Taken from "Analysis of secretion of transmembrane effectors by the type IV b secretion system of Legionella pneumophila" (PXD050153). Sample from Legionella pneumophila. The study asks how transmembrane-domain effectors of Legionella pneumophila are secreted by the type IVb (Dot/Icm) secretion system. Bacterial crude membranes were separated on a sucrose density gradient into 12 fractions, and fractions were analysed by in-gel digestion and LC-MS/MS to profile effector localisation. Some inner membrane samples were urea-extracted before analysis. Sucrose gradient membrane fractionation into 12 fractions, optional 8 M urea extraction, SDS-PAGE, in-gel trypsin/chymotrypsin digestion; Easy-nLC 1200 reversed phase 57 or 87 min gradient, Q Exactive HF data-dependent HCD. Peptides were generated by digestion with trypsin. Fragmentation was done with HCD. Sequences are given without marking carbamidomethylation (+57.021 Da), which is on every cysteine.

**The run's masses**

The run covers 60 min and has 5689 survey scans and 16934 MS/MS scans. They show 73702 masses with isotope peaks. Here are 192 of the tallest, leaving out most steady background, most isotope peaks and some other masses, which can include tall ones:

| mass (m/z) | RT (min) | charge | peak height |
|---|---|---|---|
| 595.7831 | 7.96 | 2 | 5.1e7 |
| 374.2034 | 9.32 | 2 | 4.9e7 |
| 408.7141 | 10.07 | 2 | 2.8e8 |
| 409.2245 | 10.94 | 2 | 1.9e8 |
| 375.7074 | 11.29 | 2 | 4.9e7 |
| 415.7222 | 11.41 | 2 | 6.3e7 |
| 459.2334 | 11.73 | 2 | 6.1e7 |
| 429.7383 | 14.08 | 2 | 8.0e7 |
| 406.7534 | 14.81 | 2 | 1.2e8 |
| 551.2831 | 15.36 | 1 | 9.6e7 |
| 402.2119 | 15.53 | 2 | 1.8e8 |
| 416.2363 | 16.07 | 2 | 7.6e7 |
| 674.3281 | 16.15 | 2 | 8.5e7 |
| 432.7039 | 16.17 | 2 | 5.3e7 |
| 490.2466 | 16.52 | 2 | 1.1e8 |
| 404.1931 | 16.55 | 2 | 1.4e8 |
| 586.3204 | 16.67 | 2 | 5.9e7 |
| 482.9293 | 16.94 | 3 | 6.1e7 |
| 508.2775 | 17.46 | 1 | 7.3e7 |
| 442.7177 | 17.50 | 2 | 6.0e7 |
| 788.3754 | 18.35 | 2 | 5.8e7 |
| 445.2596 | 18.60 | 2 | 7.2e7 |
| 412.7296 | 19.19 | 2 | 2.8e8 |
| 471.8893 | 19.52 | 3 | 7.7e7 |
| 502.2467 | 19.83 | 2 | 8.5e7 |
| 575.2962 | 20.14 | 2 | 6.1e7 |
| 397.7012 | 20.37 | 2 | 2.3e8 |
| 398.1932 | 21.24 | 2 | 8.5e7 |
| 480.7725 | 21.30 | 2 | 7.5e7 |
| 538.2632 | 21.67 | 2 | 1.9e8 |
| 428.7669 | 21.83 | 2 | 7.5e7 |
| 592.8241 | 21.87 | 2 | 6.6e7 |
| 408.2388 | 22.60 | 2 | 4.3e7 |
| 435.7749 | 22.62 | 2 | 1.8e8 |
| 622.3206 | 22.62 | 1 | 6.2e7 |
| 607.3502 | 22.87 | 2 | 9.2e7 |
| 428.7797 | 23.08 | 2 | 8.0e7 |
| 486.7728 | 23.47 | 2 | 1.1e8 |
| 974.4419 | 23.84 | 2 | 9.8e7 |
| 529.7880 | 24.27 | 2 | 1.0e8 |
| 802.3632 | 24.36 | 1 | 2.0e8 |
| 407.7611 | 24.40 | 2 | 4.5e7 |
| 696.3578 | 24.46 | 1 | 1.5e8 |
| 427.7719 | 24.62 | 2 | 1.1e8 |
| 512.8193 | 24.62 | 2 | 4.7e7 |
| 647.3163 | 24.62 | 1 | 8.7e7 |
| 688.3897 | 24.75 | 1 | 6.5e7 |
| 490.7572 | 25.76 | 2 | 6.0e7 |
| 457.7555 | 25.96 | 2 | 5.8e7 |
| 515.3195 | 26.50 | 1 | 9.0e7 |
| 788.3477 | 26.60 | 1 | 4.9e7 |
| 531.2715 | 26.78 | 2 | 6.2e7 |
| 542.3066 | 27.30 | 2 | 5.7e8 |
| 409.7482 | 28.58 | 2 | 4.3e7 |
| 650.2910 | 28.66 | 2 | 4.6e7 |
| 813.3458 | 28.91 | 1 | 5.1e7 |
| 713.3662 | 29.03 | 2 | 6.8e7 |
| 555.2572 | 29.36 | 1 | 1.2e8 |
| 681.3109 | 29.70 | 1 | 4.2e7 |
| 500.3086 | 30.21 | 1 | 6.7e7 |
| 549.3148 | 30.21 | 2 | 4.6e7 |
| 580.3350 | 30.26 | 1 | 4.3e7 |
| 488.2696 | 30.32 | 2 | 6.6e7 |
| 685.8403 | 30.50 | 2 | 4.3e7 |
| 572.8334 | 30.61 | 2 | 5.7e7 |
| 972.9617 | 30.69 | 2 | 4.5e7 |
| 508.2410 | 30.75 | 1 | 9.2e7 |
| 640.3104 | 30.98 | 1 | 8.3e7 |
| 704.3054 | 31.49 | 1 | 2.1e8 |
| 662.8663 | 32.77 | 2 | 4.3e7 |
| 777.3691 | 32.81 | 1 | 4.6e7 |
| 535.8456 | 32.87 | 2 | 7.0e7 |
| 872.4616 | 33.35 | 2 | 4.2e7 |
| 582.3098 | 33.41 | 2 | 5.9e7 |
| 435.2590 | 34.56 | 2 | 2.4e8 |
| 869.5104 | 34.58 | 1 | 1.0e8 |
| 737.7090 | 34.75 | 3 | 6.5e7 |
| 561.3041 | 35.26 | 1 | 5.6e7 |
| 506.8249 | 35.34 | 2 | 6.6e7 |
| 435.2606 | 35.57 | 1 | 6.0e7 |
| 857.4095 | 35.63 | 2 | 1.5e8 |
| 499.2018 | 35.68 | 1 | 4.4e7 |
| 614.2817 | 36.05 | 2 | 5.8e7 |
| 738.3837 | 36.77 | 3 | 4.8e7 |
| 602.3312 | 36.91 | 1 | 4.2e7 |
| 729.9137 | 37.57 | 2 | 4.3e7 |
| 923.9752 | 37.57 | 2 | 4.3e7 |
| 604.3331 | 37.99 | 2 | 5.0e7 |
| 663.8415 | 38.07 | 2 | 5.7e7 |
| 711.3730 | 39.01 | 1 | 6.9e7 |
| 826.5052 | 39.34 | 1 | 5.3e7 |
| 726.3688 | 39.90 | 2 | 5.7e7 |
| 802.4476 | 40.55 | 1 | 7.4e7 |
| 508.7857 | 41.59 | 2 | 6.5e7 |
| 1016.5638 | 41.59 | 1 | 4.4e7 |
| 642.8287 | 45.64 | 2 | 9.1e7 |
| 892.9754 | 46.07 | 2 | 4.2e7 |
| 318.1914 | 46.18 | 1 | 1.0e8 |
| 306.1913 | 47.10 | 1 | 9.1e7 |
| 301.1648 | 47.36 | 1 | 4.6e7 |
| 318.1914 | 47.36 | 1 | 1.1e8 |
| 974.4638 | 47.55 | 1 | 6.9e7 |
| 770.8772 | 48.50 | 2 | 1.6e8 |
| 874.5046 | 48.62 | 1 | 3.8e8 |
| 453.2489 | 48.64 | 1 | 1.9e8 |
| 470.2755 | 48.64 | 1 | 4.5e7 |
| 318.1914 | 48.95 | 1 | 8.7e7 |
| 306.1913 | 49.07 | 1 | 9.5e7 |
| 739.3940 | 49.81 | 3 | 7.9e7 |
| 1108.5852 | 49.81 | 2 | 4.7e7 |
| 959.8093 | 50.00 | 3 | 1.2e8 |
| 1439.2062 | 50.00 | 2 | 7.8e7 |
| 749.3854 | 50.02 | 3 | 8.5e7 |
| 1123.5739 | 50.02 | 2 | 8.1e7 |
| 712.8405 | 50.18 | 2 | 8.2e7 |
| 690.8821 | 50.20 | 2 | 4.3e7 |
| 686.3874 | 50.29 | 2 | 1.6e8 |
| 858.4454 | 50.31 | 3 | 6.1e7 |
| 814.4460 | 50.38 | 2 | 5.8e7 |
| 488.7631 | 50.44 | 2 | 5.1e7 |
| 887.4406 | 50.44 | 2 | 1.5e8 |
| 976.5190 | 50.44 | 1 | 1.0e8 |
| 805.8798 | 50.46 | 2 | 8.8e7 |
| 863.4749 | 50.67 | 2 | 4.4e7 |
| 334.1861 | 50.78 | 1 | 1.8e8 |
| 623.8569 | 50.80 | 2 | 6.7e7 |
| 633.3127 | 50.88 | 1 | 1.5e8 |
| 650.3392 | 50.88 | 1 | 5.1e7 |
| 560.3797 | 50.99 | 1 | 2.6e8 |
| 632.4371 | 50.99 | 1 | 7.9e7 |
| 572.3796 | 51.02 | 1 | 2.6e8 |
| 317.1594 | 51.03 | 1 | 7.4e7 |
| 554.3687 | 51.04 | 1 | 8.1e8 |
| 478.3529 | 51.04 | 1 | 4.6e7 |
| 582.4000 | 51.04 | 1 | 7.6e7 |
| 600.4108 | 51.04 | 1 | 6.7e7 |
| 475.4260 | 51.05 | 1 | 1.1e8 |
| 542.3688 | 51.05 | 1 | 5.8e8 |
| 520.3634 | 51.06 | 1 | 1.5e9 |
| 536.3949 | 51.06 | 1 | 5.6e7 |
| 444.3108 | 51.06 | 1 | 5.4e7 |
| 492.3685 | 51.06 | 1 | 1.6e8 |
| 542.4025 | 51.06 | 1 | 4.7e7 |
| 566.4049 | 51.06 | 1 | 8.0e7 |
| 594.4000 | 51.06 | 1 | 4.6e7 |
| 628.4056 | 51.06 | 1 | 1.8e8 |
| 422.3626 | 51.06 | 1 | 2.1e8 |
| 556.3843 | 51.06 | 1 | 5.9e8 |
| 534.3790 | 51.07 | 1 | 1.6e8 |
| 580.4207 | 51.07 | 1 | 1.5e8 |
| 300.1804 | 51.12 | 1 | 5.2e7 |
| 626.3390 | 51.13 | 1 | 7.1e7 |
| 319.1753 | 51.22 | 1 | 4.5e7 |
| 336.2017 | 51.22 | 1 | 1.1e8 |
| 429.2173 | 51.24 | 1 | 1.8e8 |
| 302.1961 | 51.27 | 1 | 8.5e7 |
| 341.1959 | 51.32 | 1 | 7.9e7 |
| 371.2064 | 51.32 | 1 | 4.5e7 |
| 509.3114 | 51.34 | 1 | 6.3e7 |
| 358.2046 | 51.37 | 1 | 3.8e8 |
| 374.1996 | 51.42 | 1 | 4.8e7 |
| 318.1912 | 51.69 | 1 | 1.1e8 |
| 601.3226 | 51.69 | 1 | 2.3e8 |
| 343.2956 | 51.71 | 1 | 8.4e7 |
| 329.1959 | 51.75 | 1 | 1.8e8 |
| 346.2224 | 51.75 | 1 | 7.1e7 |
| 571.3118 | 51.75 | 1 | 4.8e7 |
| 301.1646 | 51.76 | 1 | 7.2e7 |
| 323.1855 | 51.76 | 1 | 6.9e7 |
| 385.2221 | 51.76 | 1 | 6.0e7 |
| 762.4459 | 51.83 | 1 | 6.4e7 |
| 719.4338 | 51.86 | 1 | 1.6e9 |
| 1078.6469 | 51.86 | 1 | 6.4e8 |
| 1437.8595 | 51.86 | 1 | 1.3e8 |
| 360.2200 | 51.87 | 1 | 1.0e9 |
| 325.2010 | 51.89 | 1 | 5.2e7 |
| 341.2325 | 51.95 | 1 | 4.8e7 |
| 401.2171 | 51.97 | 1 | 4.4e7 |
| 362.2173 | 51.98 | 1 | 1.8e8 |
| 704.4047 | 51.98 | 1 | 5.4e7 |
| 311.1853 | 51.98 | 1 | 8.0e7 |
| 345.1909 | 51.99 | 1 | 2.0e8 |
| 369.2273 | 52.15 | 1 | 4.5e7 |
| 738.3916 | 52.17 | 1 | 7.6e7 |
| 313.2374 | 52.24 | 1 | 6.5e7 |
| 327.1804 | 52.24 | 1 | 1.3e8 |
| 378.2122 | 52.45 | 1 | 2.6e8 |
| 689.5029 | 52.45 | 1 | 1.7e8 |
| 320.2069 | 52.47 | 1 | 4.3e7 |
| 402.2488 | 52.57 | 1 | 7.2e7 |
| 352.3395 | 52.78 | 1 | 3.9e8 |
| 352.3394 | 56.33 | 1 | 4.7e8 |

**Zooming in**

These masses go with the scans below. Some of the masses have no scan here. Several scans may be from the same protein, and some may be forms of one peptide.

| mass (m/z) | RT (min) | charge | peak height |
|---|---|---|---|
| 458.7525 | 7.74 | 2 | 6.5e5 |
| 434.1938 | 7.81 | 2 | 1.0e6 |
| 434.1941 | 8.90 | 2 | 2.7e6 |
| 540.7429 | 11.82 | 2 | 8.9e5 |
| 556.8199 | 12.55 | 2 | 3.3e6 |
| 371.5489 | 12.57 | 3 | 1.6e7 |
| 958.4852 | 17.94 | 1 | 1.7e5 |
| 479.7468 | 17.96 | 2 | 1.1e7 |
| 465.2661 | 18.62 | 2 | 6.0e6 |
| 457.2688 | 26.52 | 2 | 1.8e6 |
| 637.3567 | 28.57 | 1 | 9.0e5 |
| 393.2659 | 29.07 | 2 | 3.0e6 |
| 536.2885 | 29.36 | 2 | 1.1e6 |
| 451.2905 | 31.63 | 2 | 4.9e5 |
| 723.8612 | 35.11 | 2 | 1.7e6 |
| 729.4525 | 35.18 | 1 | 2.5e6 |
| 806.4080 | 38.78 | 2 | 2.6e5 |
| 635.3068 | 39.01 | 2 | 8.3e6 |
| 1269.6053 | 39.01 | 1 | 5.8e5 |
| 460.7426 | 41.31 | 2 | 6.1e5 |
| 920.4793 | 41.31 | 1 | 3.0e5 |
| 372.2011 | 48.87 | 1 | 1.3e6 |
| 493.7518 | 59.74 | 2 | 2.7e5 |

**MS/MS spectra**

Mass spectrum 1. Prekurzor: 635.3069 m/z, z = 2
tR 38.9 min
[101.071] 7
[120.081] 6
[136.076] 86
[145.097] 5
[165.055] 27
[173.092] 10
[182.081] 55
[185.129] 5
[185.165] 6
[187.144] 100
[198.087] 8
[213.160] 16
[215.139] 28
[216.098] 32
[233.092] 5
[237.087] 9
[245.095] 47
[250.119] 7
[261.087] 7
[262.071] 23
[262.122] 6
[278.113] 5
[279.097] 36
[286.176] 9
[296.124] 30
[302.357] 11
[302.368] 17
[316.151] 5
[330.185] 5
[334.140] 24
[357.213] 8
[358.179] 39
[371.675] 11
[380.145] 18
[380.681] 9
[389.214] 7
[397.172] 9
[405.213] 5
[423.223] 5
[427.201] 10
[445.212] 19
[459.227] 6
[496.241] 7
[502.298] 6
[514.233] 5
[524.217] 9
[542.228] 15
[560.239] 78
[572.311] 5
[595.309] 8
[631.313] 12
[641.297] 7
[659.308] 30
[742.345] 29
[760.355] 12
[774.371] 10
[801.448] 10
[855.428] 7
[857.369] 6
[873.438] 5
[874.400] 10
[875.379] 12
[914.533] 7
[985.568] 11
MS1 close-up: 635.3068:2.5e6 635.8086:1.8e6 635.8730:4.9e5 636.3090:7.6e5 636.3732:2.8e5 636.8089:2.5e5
Peak assignments:
182.08	y1
296.12	y2
397.17	y3
496.24	y4
215.14	b2
459.23	b4
572.31	b5
774.37	b7
873.44	b8
278.11	y2-H2O
279.10	y2-NH3
380.15	y3-NH3
855.43	b8-H2O
187.14	a2
316.15	int. LSD
358.18	int. LPM(+15.99)
445.21	int. PM(+15.99)LS
560.24	int. PM(+15.99)LSD
659.31	int. PM(+15.99)LSDV
136.08	Imm-Y
Peptide: TLPM(+15.99)LSDVTNY
Estimated probability: 0.99
Source protein: Small ribosomal subunit protein uS2 (rpsB, Q5ZUS8)

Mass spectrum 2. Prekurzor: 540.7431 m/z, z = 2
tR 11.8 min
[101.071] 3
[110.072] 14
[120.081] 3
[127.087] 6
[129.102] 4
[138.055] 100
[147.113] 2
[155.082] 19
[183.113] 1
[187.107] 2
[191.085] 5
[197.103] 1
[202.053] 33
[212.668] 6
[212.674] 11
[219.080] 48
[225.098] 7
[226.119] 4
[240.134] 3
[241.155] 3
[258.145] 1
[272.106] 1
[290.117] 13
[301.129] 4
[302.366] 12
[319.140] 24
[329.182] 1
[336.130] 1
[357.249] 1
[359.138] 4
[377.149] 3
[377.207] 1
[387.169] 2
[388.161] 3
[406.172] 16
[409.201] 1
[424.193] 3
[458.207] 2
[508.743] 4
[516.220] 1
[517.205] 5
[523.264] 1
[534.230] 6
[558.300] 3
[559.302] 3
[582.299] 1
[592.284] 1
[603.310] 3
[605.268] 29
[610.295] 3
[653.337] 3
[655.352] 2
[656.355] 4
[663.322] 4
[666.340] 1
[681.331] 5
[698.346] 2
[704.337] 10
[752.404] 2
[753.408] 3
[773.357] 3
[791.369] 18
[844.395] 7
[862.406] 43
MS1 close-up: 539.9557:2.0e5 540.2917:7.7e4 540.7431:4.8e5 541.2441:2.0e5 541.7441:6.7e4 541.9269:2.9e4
Peak assignments:
319.14	y2
406.17	y3
534.23	y4
605.27	y5
704.34	y6
791.37	y7
862.41	y8
219.08	b2
290.12	b3
377.15	b4
301.13	y2-H2O
388.16	y3-H2O
516.22	y4-H2O
517.21	y4-NH3
773.36	y7-H2O
844.40	y8-H2O
155.08	b2-CH4SO
226.12	b3-CH4SO
272.11	b3-H2O
359.14	b4-H2O
458.21	b5-H2O
698.35	b8-CH4SO
191.09	a2
508.74	precursor-CH4SO++
187.11	int. SV
197.10	int. SH-CO
225.10	int. SH
240.13	int. ASV-H2O
258.15	int. ASV
329.18	int. ASVA
424.19	int. AQSH
101.07	Imm-Q
110.07	Imm-H
Peptide: AM(+15.99)ASVAQSHY
Estimated probability: 0.99
Source protein: Patatin (I8Y58_002016, A0AAN5R5J2)

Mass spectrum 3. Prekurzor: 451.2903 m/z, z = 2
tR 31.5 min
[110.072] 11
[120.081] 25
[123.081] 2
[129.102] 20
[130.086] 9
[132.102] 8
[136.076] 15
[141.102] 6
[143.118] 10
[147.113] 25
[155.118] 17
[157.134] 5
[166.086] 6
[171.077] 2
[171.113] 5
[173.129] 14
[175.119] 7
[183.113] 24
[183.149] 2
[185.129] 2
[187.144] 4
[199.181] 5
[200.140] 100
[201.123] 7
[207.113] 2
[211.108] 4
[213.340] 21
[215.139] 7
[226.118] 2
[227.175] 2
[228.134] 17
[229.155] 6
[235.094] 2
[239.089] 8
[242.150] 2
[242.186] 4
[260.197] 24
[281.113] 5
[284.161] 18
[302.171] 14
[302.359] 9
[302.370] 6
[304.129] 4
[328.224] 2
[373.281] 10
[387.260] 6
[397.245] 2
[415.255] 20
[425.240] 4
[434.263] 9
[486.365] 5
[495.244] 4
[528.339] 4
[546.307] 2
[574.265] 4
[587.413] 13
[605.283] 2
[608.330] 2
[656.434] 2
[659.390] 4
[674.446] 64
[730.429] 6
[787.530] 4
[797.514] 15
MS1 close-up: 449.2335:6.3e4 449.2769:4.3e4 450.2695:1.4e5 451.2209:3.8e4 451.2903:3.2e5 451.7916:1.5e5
Peak assignments:
147.11	y1
260.20	y2
373.28	y3
486.37	y4
587.41	y5
674.45	y6
787.53	y7
228.13	b2
129.10	y1-H2O
130.09	y1-NH3
242.19	y2-H2O
656.43	y6-H2O
211.11	b2-NH3
200.14	a2
173.13	int. LS-CO
183.11	int. LS-H2O
187.14	int. TL-CO
199.18	int. LI-CO
201.12	int. LS
215.14	int. TL
227.18	int. LI
284.16	int. LST-H2O
302.17	int. LST
328.22	int. TLI
415.26	int. LSTL
Peptide: NLSTLIIK
Estimated probability: 0.99
Source protein: Patatin (I8Y58_002016, A0AAN5R5J2)

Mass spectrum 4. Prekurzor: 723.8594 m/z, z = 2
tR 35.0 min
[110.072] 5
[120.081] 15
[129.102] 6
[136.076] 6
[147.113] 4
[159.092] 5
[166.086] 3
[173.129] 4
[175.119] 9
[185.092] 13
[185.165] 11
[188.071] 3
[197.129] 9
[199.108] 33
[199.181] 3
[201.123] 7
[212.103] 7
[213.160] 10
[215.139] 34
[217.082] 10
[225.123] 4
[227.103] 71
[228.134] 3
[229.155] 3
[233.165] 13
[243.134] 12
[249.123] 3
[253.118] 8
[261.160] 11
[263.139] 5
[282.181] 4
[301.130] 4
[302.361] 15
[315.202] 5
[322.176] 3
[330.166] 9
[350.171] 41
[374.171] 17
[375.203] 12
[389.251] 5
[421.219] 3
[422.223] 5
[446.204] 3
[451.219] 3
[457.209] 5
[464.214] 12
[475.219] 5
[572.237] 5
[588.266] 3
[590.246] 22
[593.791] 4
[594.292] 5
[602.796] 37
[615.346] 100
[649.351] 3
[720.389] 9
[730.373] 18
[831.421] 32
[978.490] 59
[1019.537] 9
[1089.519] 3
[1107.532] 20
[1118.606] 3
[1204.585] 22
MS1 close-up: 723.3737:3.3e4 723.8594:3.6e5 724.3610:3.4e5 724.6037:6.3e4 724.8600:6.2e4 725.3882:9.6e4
Peak assignments:
175.12	y1
389.25	y3
615.35	y5
730.37	y6
831.42	y7
978.49	y8
1107.53	y9
1204.59	y10
602.80	y10++
243.13	b2
1089.52	y9-H2O
593.79	y10-H2O++
225.12	b2-H2O
322.18	b3-H2O
451.22	b4-H2O
215.14	a2
199.11	int. PE-CO
227.10	int. PE
249.12	int. FT
374.17	int. PEF
475.22	int. PEFT
590.25	int. PEFTD
120.08	Imm-F
594.29	y10-H2O++ isotope
Peptide: ELPEFTDPETLR
Estimated probability: 0.99
Source protein: Patatin (I8Y58_002016, A0AAN5R5J2)
Probably mixed in: SELVDAIASGSGLTK [z=2] - y1 147.11, b2 217.08, b3 330.17, y7 649.35, y8 720.39, y11 1019.54, y12 1118.61

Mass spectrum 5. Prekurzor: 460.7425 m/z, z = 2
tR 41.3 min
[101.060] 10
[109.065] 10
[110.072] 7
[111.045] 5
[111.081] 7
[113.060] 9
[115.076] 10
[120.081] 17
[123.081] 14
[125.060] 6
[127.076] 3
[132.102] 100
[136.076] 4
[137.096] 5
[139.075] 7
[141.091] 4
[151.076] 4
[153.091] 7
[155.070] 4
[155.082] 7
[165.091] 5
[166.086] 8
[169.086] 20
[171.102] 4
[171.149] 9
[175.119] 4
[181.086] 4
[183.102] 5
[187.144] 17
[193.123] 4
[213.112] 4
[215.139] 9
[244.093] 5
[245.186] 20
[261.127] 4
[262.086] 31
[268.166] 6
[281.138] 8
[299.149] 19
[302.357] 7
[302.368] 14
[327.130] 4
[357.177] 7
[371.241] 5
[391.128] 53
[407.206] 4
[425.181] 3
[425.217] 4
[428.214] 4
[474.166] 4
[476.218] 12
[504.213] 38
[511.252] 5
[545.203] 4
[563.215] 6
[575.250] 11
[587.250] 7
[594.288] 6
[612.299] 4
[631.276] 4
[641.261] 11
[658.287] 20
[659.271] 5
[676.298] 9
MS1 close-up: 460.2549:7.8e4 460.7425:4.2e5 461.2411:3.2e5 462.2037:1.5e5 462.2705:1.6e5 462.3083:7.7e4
Peak assignments:
132.10	y1
245.19	y2
262.09	b2
391.13	b3
504.21	b4
575.25	b5
676.30	b6
327.13	b3-CH4SO
511.25	b5-CH4SO
612.30	b6-CH4SO
658.29	b6-H2O
659.27	b6-NH3
476.22	a4
187.14	int. TL-CO
215.14	int. TL
244.09	int. NE
357.18	int. NEI
428.21	int. NEIA
Peptide: M(+15.99)NEIATLL
Estimated probability: 0.99
Source protein: Patatin (I8Y58_002016, A0AAN5R5J2)

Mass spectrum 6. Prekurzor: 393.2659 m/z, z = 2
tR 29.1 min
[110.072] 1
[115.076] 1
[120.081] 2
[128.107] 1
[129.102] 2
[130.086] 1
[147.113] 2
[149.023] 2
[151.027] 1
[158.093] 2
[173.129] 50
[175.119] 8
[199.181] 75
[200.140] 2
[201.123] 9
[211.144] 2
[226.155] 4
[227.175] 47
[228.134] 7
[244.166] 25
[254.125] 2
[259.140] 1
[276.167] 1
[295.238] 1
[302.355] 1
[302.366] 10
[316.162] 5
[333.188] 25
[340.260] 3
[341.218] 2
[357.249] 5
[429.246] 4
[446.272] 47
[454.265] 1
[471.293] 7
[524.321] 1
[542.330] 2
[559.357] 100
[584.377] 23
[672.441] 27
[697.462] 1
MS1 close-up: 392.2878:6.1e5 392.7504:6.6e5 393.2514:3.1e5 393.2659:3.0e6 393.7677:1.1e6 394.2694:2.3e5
Peak assignments:
175.12	y1
276.17	y2
333.19	y3
446.27	y4
559.36	y5
672.44	y6
227.18	b2
340.26	b3
158.09	y1-NH3
259.14	y2-NH3
316.16	y3-NH3
429.25	y4-NH3
542.33	y5-NH3
199.18	a2
Peptide: ILILGTR
Estimated probability: 0.99
Source protein: Patatin (I8Y58_002016, A0AAN5R5J2)

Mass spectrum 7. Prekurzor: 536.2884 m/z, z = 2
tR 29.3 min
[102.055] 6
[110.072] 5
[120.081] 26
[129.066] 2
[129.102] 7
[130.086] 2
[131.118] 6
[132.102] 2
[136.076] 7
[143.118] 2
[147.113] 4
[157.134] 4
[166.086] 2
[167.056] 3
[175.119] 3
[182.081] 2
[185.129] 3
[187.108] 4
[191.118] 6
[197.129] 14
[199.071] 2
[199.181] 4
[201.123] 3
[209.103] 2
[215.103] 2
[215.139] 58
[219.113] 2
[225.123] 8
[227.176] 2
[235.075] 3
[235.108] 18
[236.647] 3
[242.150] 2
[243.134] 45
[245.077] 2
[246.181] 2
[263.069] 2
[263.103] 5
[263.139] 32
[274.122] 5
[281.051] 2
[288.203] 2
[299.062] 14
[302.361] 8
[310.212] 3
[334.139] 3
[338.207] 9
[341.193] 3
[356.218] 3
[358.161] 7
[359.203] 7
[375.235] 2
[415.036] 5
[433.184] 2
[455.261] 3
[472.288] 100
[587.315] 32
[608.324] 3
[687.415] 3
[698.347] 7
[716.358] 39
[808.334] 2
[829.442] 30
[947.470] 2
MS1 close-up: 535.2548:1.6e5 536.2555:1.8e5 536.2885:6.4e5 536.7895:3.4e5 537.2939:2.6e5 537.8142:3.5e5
Peak assignments:
132.10	y1
288.20	y2
375.24	y3
472.29	y4
236.65	y4++
587.32	y5
716.36	y6
829.44	y7
243.13	b2
356.22	b3
455.26	y4-NH3
698.35	y6-H2O
225.12	b2-H2O
338.21	b3-H2O
102.06	a1
215.14	a2
199.18	int. LL-CO
227.18	int. LL
245.08	int. ED
341.19	int. PSR
358.16	int. LED
Peptide: ELLEDPSRL
Estimated probability: 0.99
Source protein: Dihydrolipoyllysine-residue succinyltransferase component of 2-oxoglutarate dehydrogenase complex (sucB, Q5ZY40)

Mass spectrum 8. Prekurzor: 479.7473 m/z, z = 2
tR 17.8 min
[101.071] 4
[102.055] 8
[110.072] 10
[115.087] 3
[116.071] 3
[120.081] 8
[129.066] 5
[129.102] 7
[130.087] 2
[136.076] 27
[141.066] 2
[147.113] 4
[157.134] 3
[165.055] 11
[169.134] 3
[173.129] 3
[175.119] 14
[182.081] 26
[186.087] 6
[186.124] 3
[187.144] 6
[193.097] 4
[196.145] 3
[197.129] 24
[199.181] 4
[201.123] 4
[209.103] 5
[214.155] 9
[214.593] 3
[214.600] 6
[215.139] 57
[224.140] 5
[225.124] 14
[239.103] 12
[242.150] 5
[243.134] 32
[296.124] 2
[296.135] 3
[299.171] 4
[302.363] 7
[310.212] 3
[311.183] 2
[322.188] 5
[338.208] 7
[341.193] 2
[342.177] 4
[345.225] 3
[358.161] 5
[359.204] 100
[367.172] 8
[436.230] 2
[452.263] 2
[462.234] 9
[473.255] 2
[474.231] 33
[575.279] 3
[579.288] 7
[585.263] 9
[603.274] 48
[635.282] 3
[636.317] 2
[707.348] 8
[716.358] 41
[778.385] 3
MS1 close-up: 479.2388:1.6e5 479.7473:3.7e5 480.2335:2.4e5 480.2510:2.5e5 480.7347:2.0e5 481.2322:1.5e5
Against scan 7, this peptide measures about 113.08 Da lighter. Shared peaks include that scan's b2. Moved by the same mass: scan 7's y2 to 175.12 (y1 here), y4 to 359.20 (y3 here), y5 to 474.23 (y4 here), y6 to 603.27 (y5 here), y7 to 716.36 (y6 here).
Peak assignments:
175.12	y1
359.20	y3
474.23	y4
603.27	y5
716.36	y6
243.13	b2
341.19	y3-H2O
342.18	y3-NH3
585.26	y5-H2O
225.12	b2-H2O
338.21	b3-H2O
102.06	a1
215.14	a2
358.16	int. LED
Peptide: ELLEDPSR
Estimated probability: 0.99
Source protein: Dihydrolipoyllysine-residue succinyltransferase component of 2-oxoglutarate dehydrogenase complex (sucB, Q5ZY40)

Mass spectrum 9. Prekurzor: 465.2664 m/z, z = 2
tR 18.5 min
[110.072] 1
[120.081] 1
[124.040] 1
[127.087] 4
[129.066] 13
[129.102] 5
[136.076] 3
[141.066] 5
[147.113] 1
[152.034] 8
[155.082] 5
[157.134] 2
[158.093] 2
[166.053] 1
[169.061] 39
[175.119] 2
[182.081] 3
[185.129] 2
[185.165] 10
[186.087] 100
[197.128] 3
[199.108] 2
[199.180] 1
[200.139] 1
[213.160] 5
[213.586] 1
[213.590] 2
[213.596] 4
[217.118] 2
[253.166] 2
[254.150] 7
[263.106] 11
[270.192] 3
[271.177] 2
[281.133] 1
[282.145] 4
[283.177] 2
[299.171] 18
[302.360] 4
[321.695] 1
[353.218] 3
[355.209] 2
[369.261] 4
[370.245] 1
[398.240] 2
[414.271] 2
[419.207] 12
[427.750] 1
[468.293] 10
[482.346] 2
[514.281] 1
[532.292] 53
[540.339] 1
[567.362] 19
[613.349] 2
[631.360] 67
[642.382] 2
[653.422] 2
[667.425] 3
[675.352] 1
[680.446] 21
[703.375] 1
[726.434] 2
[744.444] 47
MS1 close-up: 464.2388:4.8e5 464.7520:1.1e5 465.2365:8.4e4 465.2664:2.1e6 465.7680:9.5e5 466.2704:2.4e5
Peak assignments:
166.05	y1
263.11	y2
419.21	y3
532.29	y4
631.36	y5
744.44	y6
186.09	b2
299.17	b3
398.24	b4
667.43	b6
199.11	y2-CH4SO
355.21	y3-CH4SO
468.29	y4-CH4SO
514.28	y4-H2O
567.36	y5-CH4SO
680.45	y6-CH4SO
169.06	b2-NH3
282.15	b3-NH3
158.09	a2
271.18	a3
370.25	a4
185.17	int. IV-CO
213.16	int. IV
270.19	int. IR
369.26	int. VIR
482.35	int. IVIR
Peptide: GQIVIRPM(+15.99)
Estimated probability: 0.99
Source protein: Dihydrolipoyllysine-residue succinyltransferase component of 2-oxoglutarate dehydrogenase complex (sucB, Q5ZY40)

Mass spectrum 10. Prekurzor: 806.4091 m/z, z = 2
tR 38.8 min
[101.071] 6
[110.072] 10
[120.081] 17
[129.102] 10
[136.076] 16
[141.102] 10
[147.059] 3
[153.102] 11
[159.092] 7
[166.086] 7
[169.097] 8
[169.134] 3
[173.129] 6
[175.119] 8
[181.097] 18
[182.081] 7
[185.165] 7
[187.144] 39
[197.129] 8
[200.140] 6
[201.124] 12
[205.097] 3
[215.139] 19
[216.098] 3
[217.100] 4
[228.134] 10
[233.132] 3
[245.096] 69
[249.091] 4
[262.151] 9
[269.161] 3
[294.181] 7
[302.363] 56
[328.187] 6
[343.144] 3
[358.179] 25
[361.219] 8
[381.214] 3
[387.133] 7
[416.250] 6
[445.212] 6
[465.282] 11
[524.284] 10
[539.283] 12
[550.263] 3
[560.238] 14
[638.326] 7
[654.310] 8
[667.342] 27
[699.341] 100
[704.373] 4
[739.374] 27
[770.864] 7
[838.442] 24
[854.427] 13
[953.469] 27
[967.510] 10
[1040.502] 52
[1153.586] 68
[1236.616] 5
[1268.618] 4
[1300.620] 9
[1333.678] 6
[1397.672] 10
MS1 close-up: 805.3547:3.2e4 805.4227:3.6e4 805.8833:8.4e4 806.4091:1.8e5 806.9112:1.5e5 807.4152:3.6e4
Relative to scan 1, this peptide measures about 342.20 Da heavier. The peaks in common include scan 1's b2. Moved by the same mass: scan 1's y1 to 524.28 (y4 here), y2 to 638.33 (y5 here), y3 to 739.37 (y6 here), y4 to 838.44 (y7 here).
Peak assignments:
175.12	y1
262.15	y2
361.22	y3
524.28	y4
638.33	y5
739.37	y6
838.44	y7
953.47	y8
1040.50	y9
1153.59	y10
1300.62	y11
1397.67	y12
699.34	y12++
215.14	b2
1236.62	y11-CH4SO
1333.68	y12-CH4SO
667.34	y12-CH4SO++
197.13	b2-H2O
294.18	b3-H2O
187.14	a2
173.13	int. LS-CO
201.12	int. LS
216.10	int. TN
217.10	int. PM(+15.99)-CO
245.10	int. PM(+15.99)
358.18	int. LPM(+15.99)
445.21	int. PM(+15.99)LS
560.24	int. PM(+15.99)LSD
136.08	Imm-Y
Peptide: TLPM(+15.99)LSDVTNYVSR
Estimated probability: 0.99
Source protein: Small ribosomal subunit protein uS2 (rpsB, Q5ZUS8)

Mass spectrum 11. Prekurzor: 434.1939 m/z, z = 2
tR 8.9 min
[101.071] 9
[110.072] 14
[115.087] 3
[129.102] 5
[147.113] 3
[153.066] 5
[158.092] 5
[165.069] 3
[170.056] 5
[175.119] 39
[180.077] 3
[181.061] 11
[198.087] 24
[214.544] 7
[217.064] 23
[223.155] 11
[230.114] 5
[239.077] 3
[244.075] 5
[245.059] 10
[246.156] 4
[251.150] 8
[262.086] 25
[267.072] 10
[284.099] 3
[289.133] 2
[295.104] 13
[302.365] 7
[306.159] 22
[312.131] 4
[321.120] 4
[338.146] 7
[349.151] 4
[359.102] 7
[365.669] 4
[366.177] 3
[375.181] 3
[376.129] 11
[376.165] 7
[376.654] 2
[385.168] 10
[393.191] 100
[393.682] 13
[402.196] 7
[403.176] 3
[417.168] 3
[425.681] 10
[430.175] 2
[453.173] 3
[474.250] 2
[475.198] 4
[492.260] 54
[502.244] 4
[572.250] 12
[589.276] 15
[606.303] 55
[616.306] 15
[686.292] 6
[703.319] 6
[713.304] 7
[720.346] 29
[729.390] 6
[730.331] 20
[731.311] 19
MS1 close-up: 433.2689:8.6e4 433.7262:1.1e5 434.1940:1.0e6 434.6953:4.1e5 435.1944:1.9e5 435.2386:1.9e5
Peak assignments:
175.12	y1
306.16	y2
393.19	y3
492.26	y4
606.30	y5
720.35	y6
262.09	b2
376.13	b3
475.20	b4
158.09	y1-NH3
289.13	y2-NH3
375.18	y3-H2O
376.17	y3-NH3
474.25	y4-H2O
589.28	y5-NH3
703.32	y6-NH3
198.09	b2-CH4SO
244.08	b2-H2O
245.06	b2-NH3
312.13	b3-CH4SO
359.10	b3-NH3
402.20	precursor-CH4SO++
425.68	precursor-NH3++
Peptide: M(+15.99)NNVSMR
Estimated probability: 0.99
Source protein: Small ribosomal subunit protein uS2 (rpsB, Q5ZUS8)

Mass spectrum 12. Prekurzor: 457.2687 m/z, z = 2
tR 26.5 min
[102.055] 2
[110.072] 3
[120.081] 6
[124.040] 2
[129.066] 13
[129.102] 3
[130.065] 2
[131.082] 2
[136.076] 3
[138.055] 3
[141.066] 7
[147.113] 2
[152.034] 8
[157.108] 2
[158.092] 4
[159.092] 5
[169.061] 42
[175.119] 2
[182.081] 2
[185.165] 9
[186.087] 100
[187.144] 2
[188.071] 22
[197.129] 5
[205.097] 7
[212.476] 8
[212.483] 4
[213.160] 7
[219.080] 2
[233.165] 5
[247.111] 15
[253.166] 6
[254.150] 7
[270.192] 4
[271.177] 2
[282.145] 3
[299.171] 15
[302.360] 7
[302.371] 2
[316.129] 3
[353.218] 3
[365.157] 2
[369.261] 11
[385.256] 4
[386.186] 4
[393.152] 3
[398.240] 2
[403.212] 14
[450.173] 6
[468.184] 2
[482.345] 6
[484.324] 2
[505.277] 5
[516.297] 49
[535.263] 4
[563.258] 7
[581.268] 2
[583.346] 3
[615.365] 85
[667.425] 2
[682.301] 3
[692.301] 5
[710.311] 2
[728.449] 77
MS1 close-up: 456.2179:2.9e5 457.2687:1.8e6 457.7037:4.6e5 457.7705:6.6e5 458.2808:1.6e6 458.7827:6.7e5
Compared with scan 9, the neutral mass is about 16.00 Da lighter. The peaks in common include scan 9's b2, b3, b4 and b6. Shifted by that mass: that scan's y2 to 247.11, y3 to 403.21, y4 to 516.30, y5 to 615.37, y6 to 728.45.
Peak assignments:
247.11	y2
403.21	y3
516.30	y4
615.37	y5
728.45	y6
186.09	b2
299.17	b3
398.24	b4
667.43	b6
386.19	y3-NH3
169.06	b2-NH3
282.15	b3-NH3
158.09	a2
271.18	a3
185.17	int. IV-CO
213.16	int. IV
270.19	int. IR
369.26	int. VIR
482.35	int. IVIR
Peptide: GQIVIRPM
Estimated probability: 0.99
Source protein: Dihydrolipoyllysine-residue succinyltransferase component of 2-oxoglutarate dehydrogenase complex (sucB, Q5ZY40)

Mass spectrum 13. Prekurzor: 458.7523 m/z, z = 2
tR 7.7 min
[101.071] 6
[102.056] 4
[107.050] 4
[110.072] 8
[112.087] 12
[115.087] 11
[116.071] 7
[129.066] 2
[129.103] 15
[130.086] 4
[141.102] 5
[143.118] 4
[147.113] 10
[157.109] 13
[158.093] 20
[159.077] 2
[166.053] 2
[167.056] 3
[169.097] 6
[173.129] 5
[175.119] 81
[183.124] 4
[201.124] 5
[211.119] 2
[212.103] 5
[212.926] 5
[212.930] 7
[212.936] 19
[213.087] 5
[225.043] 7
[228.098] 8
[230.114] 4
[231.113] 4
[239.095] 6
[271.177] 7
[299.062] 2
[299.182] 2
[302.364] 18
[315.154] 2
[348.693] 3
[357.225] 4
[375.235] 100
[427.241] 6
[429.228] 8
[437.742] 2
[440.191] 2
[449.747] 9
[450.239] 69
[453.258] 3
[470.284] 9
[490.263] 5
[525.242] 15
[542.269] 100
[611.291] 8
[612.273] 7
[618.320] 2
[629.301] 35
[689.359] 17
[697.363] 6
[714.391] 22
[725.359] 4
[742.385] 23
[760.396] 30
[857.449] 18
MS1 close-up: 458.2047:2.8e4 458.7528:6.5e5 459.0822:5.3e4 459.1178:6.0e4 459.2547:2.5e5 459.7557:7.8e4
Peak assignments:
175.12	y1
375.24	y3
490.26	y4
618.32	y5
689.36	y6
760.40	y7
299.18	b3
427.24	b4
542.27	b5
629.30	b6
315.15	b6++
742.39	b7
157.11	y1-H2O
158.09	y1-NH3
271.18	y2-NH3
357.23	y3-H2O
211.12	b2-NH3
525.24	b5-NH3
611.29	b6-H2O
612.27	b6-NH3
725.36	b7-NH3
714.39	a7
449.75	precursor-H2O++
450.24	precursor-NH3++
173.13	int. SI-CO
201.12	int. SI
101.07	Imm-Q
112.09	Imm-R-NH3
Peptide: RAAQDSIR
Estimated probability: 0.99
Source protein: Small ribosomal subunit protein uS2 (rpsB, Q5ZUS8)

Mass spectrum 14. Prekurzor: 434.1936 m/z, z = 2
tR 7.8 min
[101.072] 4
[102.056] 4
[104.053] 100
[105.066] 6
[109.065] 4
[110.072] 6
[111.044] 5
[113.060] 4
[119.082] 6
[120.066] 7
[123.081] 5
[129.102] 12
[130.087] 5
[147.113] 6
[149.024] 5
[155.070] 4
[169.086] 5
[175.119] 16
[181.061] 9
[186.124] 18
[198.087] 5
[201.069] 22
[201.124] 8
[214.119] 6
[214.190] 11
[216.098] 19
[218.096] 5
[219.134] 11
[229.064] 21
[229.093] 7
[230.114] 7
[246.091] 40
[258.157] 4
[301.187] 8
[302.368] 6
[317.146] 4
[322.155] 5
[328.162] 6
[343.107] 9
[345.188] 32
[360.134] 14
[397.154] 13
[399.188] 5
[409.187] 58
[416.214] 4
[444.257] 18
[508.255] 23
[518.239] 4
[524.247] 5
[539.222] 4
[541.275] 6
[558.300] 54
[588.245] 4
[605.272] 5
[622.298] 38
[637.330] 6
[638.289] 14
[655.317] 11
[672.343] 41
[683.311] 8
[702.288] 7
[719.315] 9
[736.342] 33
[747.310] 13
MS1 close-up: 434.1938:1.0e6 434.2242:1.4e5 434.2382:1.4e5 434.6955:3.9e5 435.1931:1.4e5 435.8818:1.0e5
Peak assignments:
175.12	y1
322.16	y2
409.19	y3
508.26	y4
622.30	y5
736.34	y6
246.09	b2
360.13	b3
258.16	y2-CH4SO
345.19	y3-CH4SO
444.26	y4-CH4SO
558.30	y5-CH4SO
605.27	y5-NH3
672.34	y6-CH4SO
719.32	y6-NH3
229.06	b2-NH3
343.11	b3-NH3
218.10	a2
186.12	int. NV-CO
214.12	int. NV
229.09	int. NN
328.16	int. NNV
104.05	Imm-M
Peptide: MNNVSM(+15.99)R
Estimated probability: 0.99
Source protein: Small ribosomal subunit protein uS2 (rpsB, Q5ZUS8)

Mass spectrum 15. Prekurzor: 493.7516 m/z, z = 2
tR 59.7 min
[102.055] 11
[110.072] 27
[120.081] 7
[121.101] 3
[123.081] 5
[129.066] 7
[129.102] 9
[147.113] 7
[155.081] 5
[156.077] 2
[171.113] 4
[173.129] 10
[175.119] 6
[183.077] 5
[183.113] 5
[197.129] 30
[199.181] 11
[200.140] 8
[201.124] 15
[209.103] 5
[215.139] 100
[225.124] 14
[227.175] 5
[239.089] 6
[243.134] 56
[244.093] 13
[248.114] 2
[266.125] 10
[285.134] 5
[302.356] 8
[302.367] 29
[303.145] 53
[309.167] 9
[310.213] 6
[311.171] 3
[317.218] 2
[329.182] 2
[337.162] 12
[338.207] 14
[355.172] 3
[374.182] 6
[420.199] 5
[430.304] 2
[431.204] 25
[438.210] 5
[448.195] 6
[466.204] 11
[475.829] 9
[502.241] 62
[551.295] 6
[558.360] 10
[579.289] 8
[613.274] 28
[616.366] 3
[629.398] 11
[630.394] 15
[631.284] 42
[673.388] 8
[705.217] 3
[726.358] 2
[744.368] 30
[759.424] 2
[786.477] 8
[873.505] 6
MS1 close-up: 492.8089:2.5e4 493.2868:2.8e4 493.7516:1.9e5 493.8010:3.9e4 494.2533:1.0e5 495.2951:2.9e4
Peak assignments:
303.15	y2
374.18	y3
431.20	y4
502.24	y5
631.28	y6
744.37	y7
243.13	b2
285.13	y2-H2O
613.27	y6-H2O
726.36	y7-H2O
225.12	b2-H2O
338.21	b3-H2O
102.06	a1
215.14	a2
129.07	int. AG
199.18	int. LL-CO
209.10	int. AH
227.18	int. LL
266.13	int. GAH
337.16	int. AGAH
110.07	Imm-H
120.08	Imm-F
Peptide: ELLEAGAHF
Estimated probability: 0.99
Source protein: Small ribosomal subunit protein uS2 (rpsB, Q5ZUS8)

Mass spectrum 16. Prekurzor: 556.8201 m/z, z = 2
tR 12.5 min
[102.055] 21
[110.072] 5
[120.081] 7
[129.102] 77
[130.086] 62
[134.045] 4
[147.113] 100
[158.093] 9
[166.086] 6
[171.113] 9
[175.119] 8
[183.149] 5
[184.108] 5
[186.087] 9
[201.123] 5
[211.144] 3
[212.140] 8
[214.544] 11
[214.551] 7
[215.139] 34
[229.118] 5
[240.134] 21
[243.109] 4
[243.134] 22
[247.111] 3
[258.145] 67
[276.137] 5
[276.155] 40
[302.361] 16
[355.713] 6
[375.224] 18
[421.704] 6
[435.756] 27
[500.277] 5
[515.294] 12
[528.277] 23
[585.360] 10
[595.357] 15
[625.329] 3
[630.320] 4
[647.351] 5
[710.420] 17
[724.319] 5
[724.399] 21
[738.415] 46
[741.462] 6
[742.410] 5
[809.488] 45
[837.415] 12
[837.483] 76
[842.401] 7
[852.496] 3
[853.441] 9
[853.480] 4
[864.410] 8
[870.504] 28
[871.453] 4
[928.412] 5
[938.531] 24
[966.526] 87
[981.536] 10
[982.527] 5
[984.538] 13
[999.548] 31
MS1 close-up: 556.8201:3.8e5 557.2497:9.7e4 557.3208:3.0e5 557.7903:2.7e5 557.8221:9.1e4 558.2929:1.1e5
Peak assignments:
147.11	y1
276.16	y2
375.22	y3
585.36	y5
741.46	y6
870.50	y7
435.76	y7++
999.55	y8
500.28	y8++
243.13	b2
528.28	b4
625.33	b5
738.42	b6
837.48	b7
966.53	b8
129.10	y1-H2O
130.09	y1-NH3
258.15	y2-H2O
852.50	y7-H2O
853.48	y7-NH3
981.54	y8-H2O
982.53	y8-NH3
215.14	a2
710.42	a6
809.49	a7
938.53	a8
183.15	int. PI-CO
201.12	int. VE-CO
211.14	int. PI
229.12	int. VE
102.06	Imm-E
Peptide: IEERPIVEK
Estimated probability: 0.99
Source protein: Dihydrolipoyllysine-residue succinyltransferase component of 2-oxoglutarate dehydrogenase complex (sucB, Q5ZY40)

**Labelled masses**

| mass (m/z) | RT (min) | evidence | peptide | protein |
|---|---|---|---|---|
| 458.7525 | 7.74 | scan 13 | RAAQDSIR | rpsB |
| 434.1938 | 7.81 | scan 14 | MNNVSM(+15.99)R | rpsB |
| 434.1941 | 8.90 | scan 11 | M(+15.99)NNVSMR | rpsB |
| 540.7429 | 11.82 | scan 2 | AM(+15.99)ASVAQSHY | Patatin (A0AAN5R5J2) |
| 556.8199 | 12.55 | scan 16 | IEERPIVEK | sucB |
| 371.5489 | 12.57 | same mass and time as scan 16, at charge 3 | IEERPIVEK | sucB |
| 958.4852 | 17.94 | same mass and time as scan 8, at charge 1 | ELLEDPSR | sucB |
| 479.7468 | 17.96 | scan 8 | ELLEDPSR | sucB |
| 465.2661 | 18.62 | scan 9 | GQIVIRPM(+15.99) | sucB |
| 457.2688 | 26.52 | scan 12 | GQIVIRPM | sucB |
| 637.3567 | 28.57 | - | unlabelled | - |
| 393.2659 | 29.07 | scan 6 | ILILGTR | Patatin (A0AAN5R5J2) |
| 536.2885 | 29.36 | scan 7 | ELLEDPSRL | sucB |
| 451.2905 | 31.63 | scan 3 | NLSTLIIK | Patatin (A0AAN5R5J2) |
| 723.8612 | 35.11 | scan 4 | ELPEFTDPETLR | Patatin (A0AAN5R5J2) |
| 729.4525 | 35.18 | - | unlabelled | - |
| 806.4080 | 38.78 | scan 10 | TLPM(+15.99)LSDVTNYVSR | rpsB |
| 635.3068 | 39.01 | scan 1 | TLPM(+15.99)LSDVTNY | rpsB |
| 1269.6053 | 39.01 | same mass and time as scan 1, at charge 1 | TLPM(+15.99)LSDVTNY | rpsB |
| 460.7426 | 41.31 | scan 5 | M(+15.99)NEIATLL | Patatin (A0AAN5R5J2) |
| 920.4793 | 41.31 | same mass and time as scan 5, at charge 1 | M(+15.99)NEIATLL | Patatin (A0AAN5R5J2) |
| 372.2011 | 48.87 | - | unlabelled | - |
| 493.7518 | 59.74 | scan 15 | ELLEAGAHF | rpsB |

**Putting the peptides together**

- Scans 1, 10, 11, 13, 14 and 15: 5 peptides of Small ribosomal subunit protein uS2 (rpsB, Q5ZUS8). These scans cover residues 1-16, 46-59 and 74-81 of its 254 residues.
- Scans 2, 3, 4, 5 and 6: 5 peptides of Patatin (I8Y58_002016, A0AAN5R5J2). These scans cover residues 94-101, 224-242, 274-281 and 304-313 of its 370 residues.
- Scans 7, 8, 9, 12 and 16: 4 peptides of Dihydrolipoyllysine-residue succinyltransferase component of 2-oxoglutarate dehydrogenase complex (sucB, Q5ZY40). These scans cover residues 355-371 and 397-405 of its 409 residues.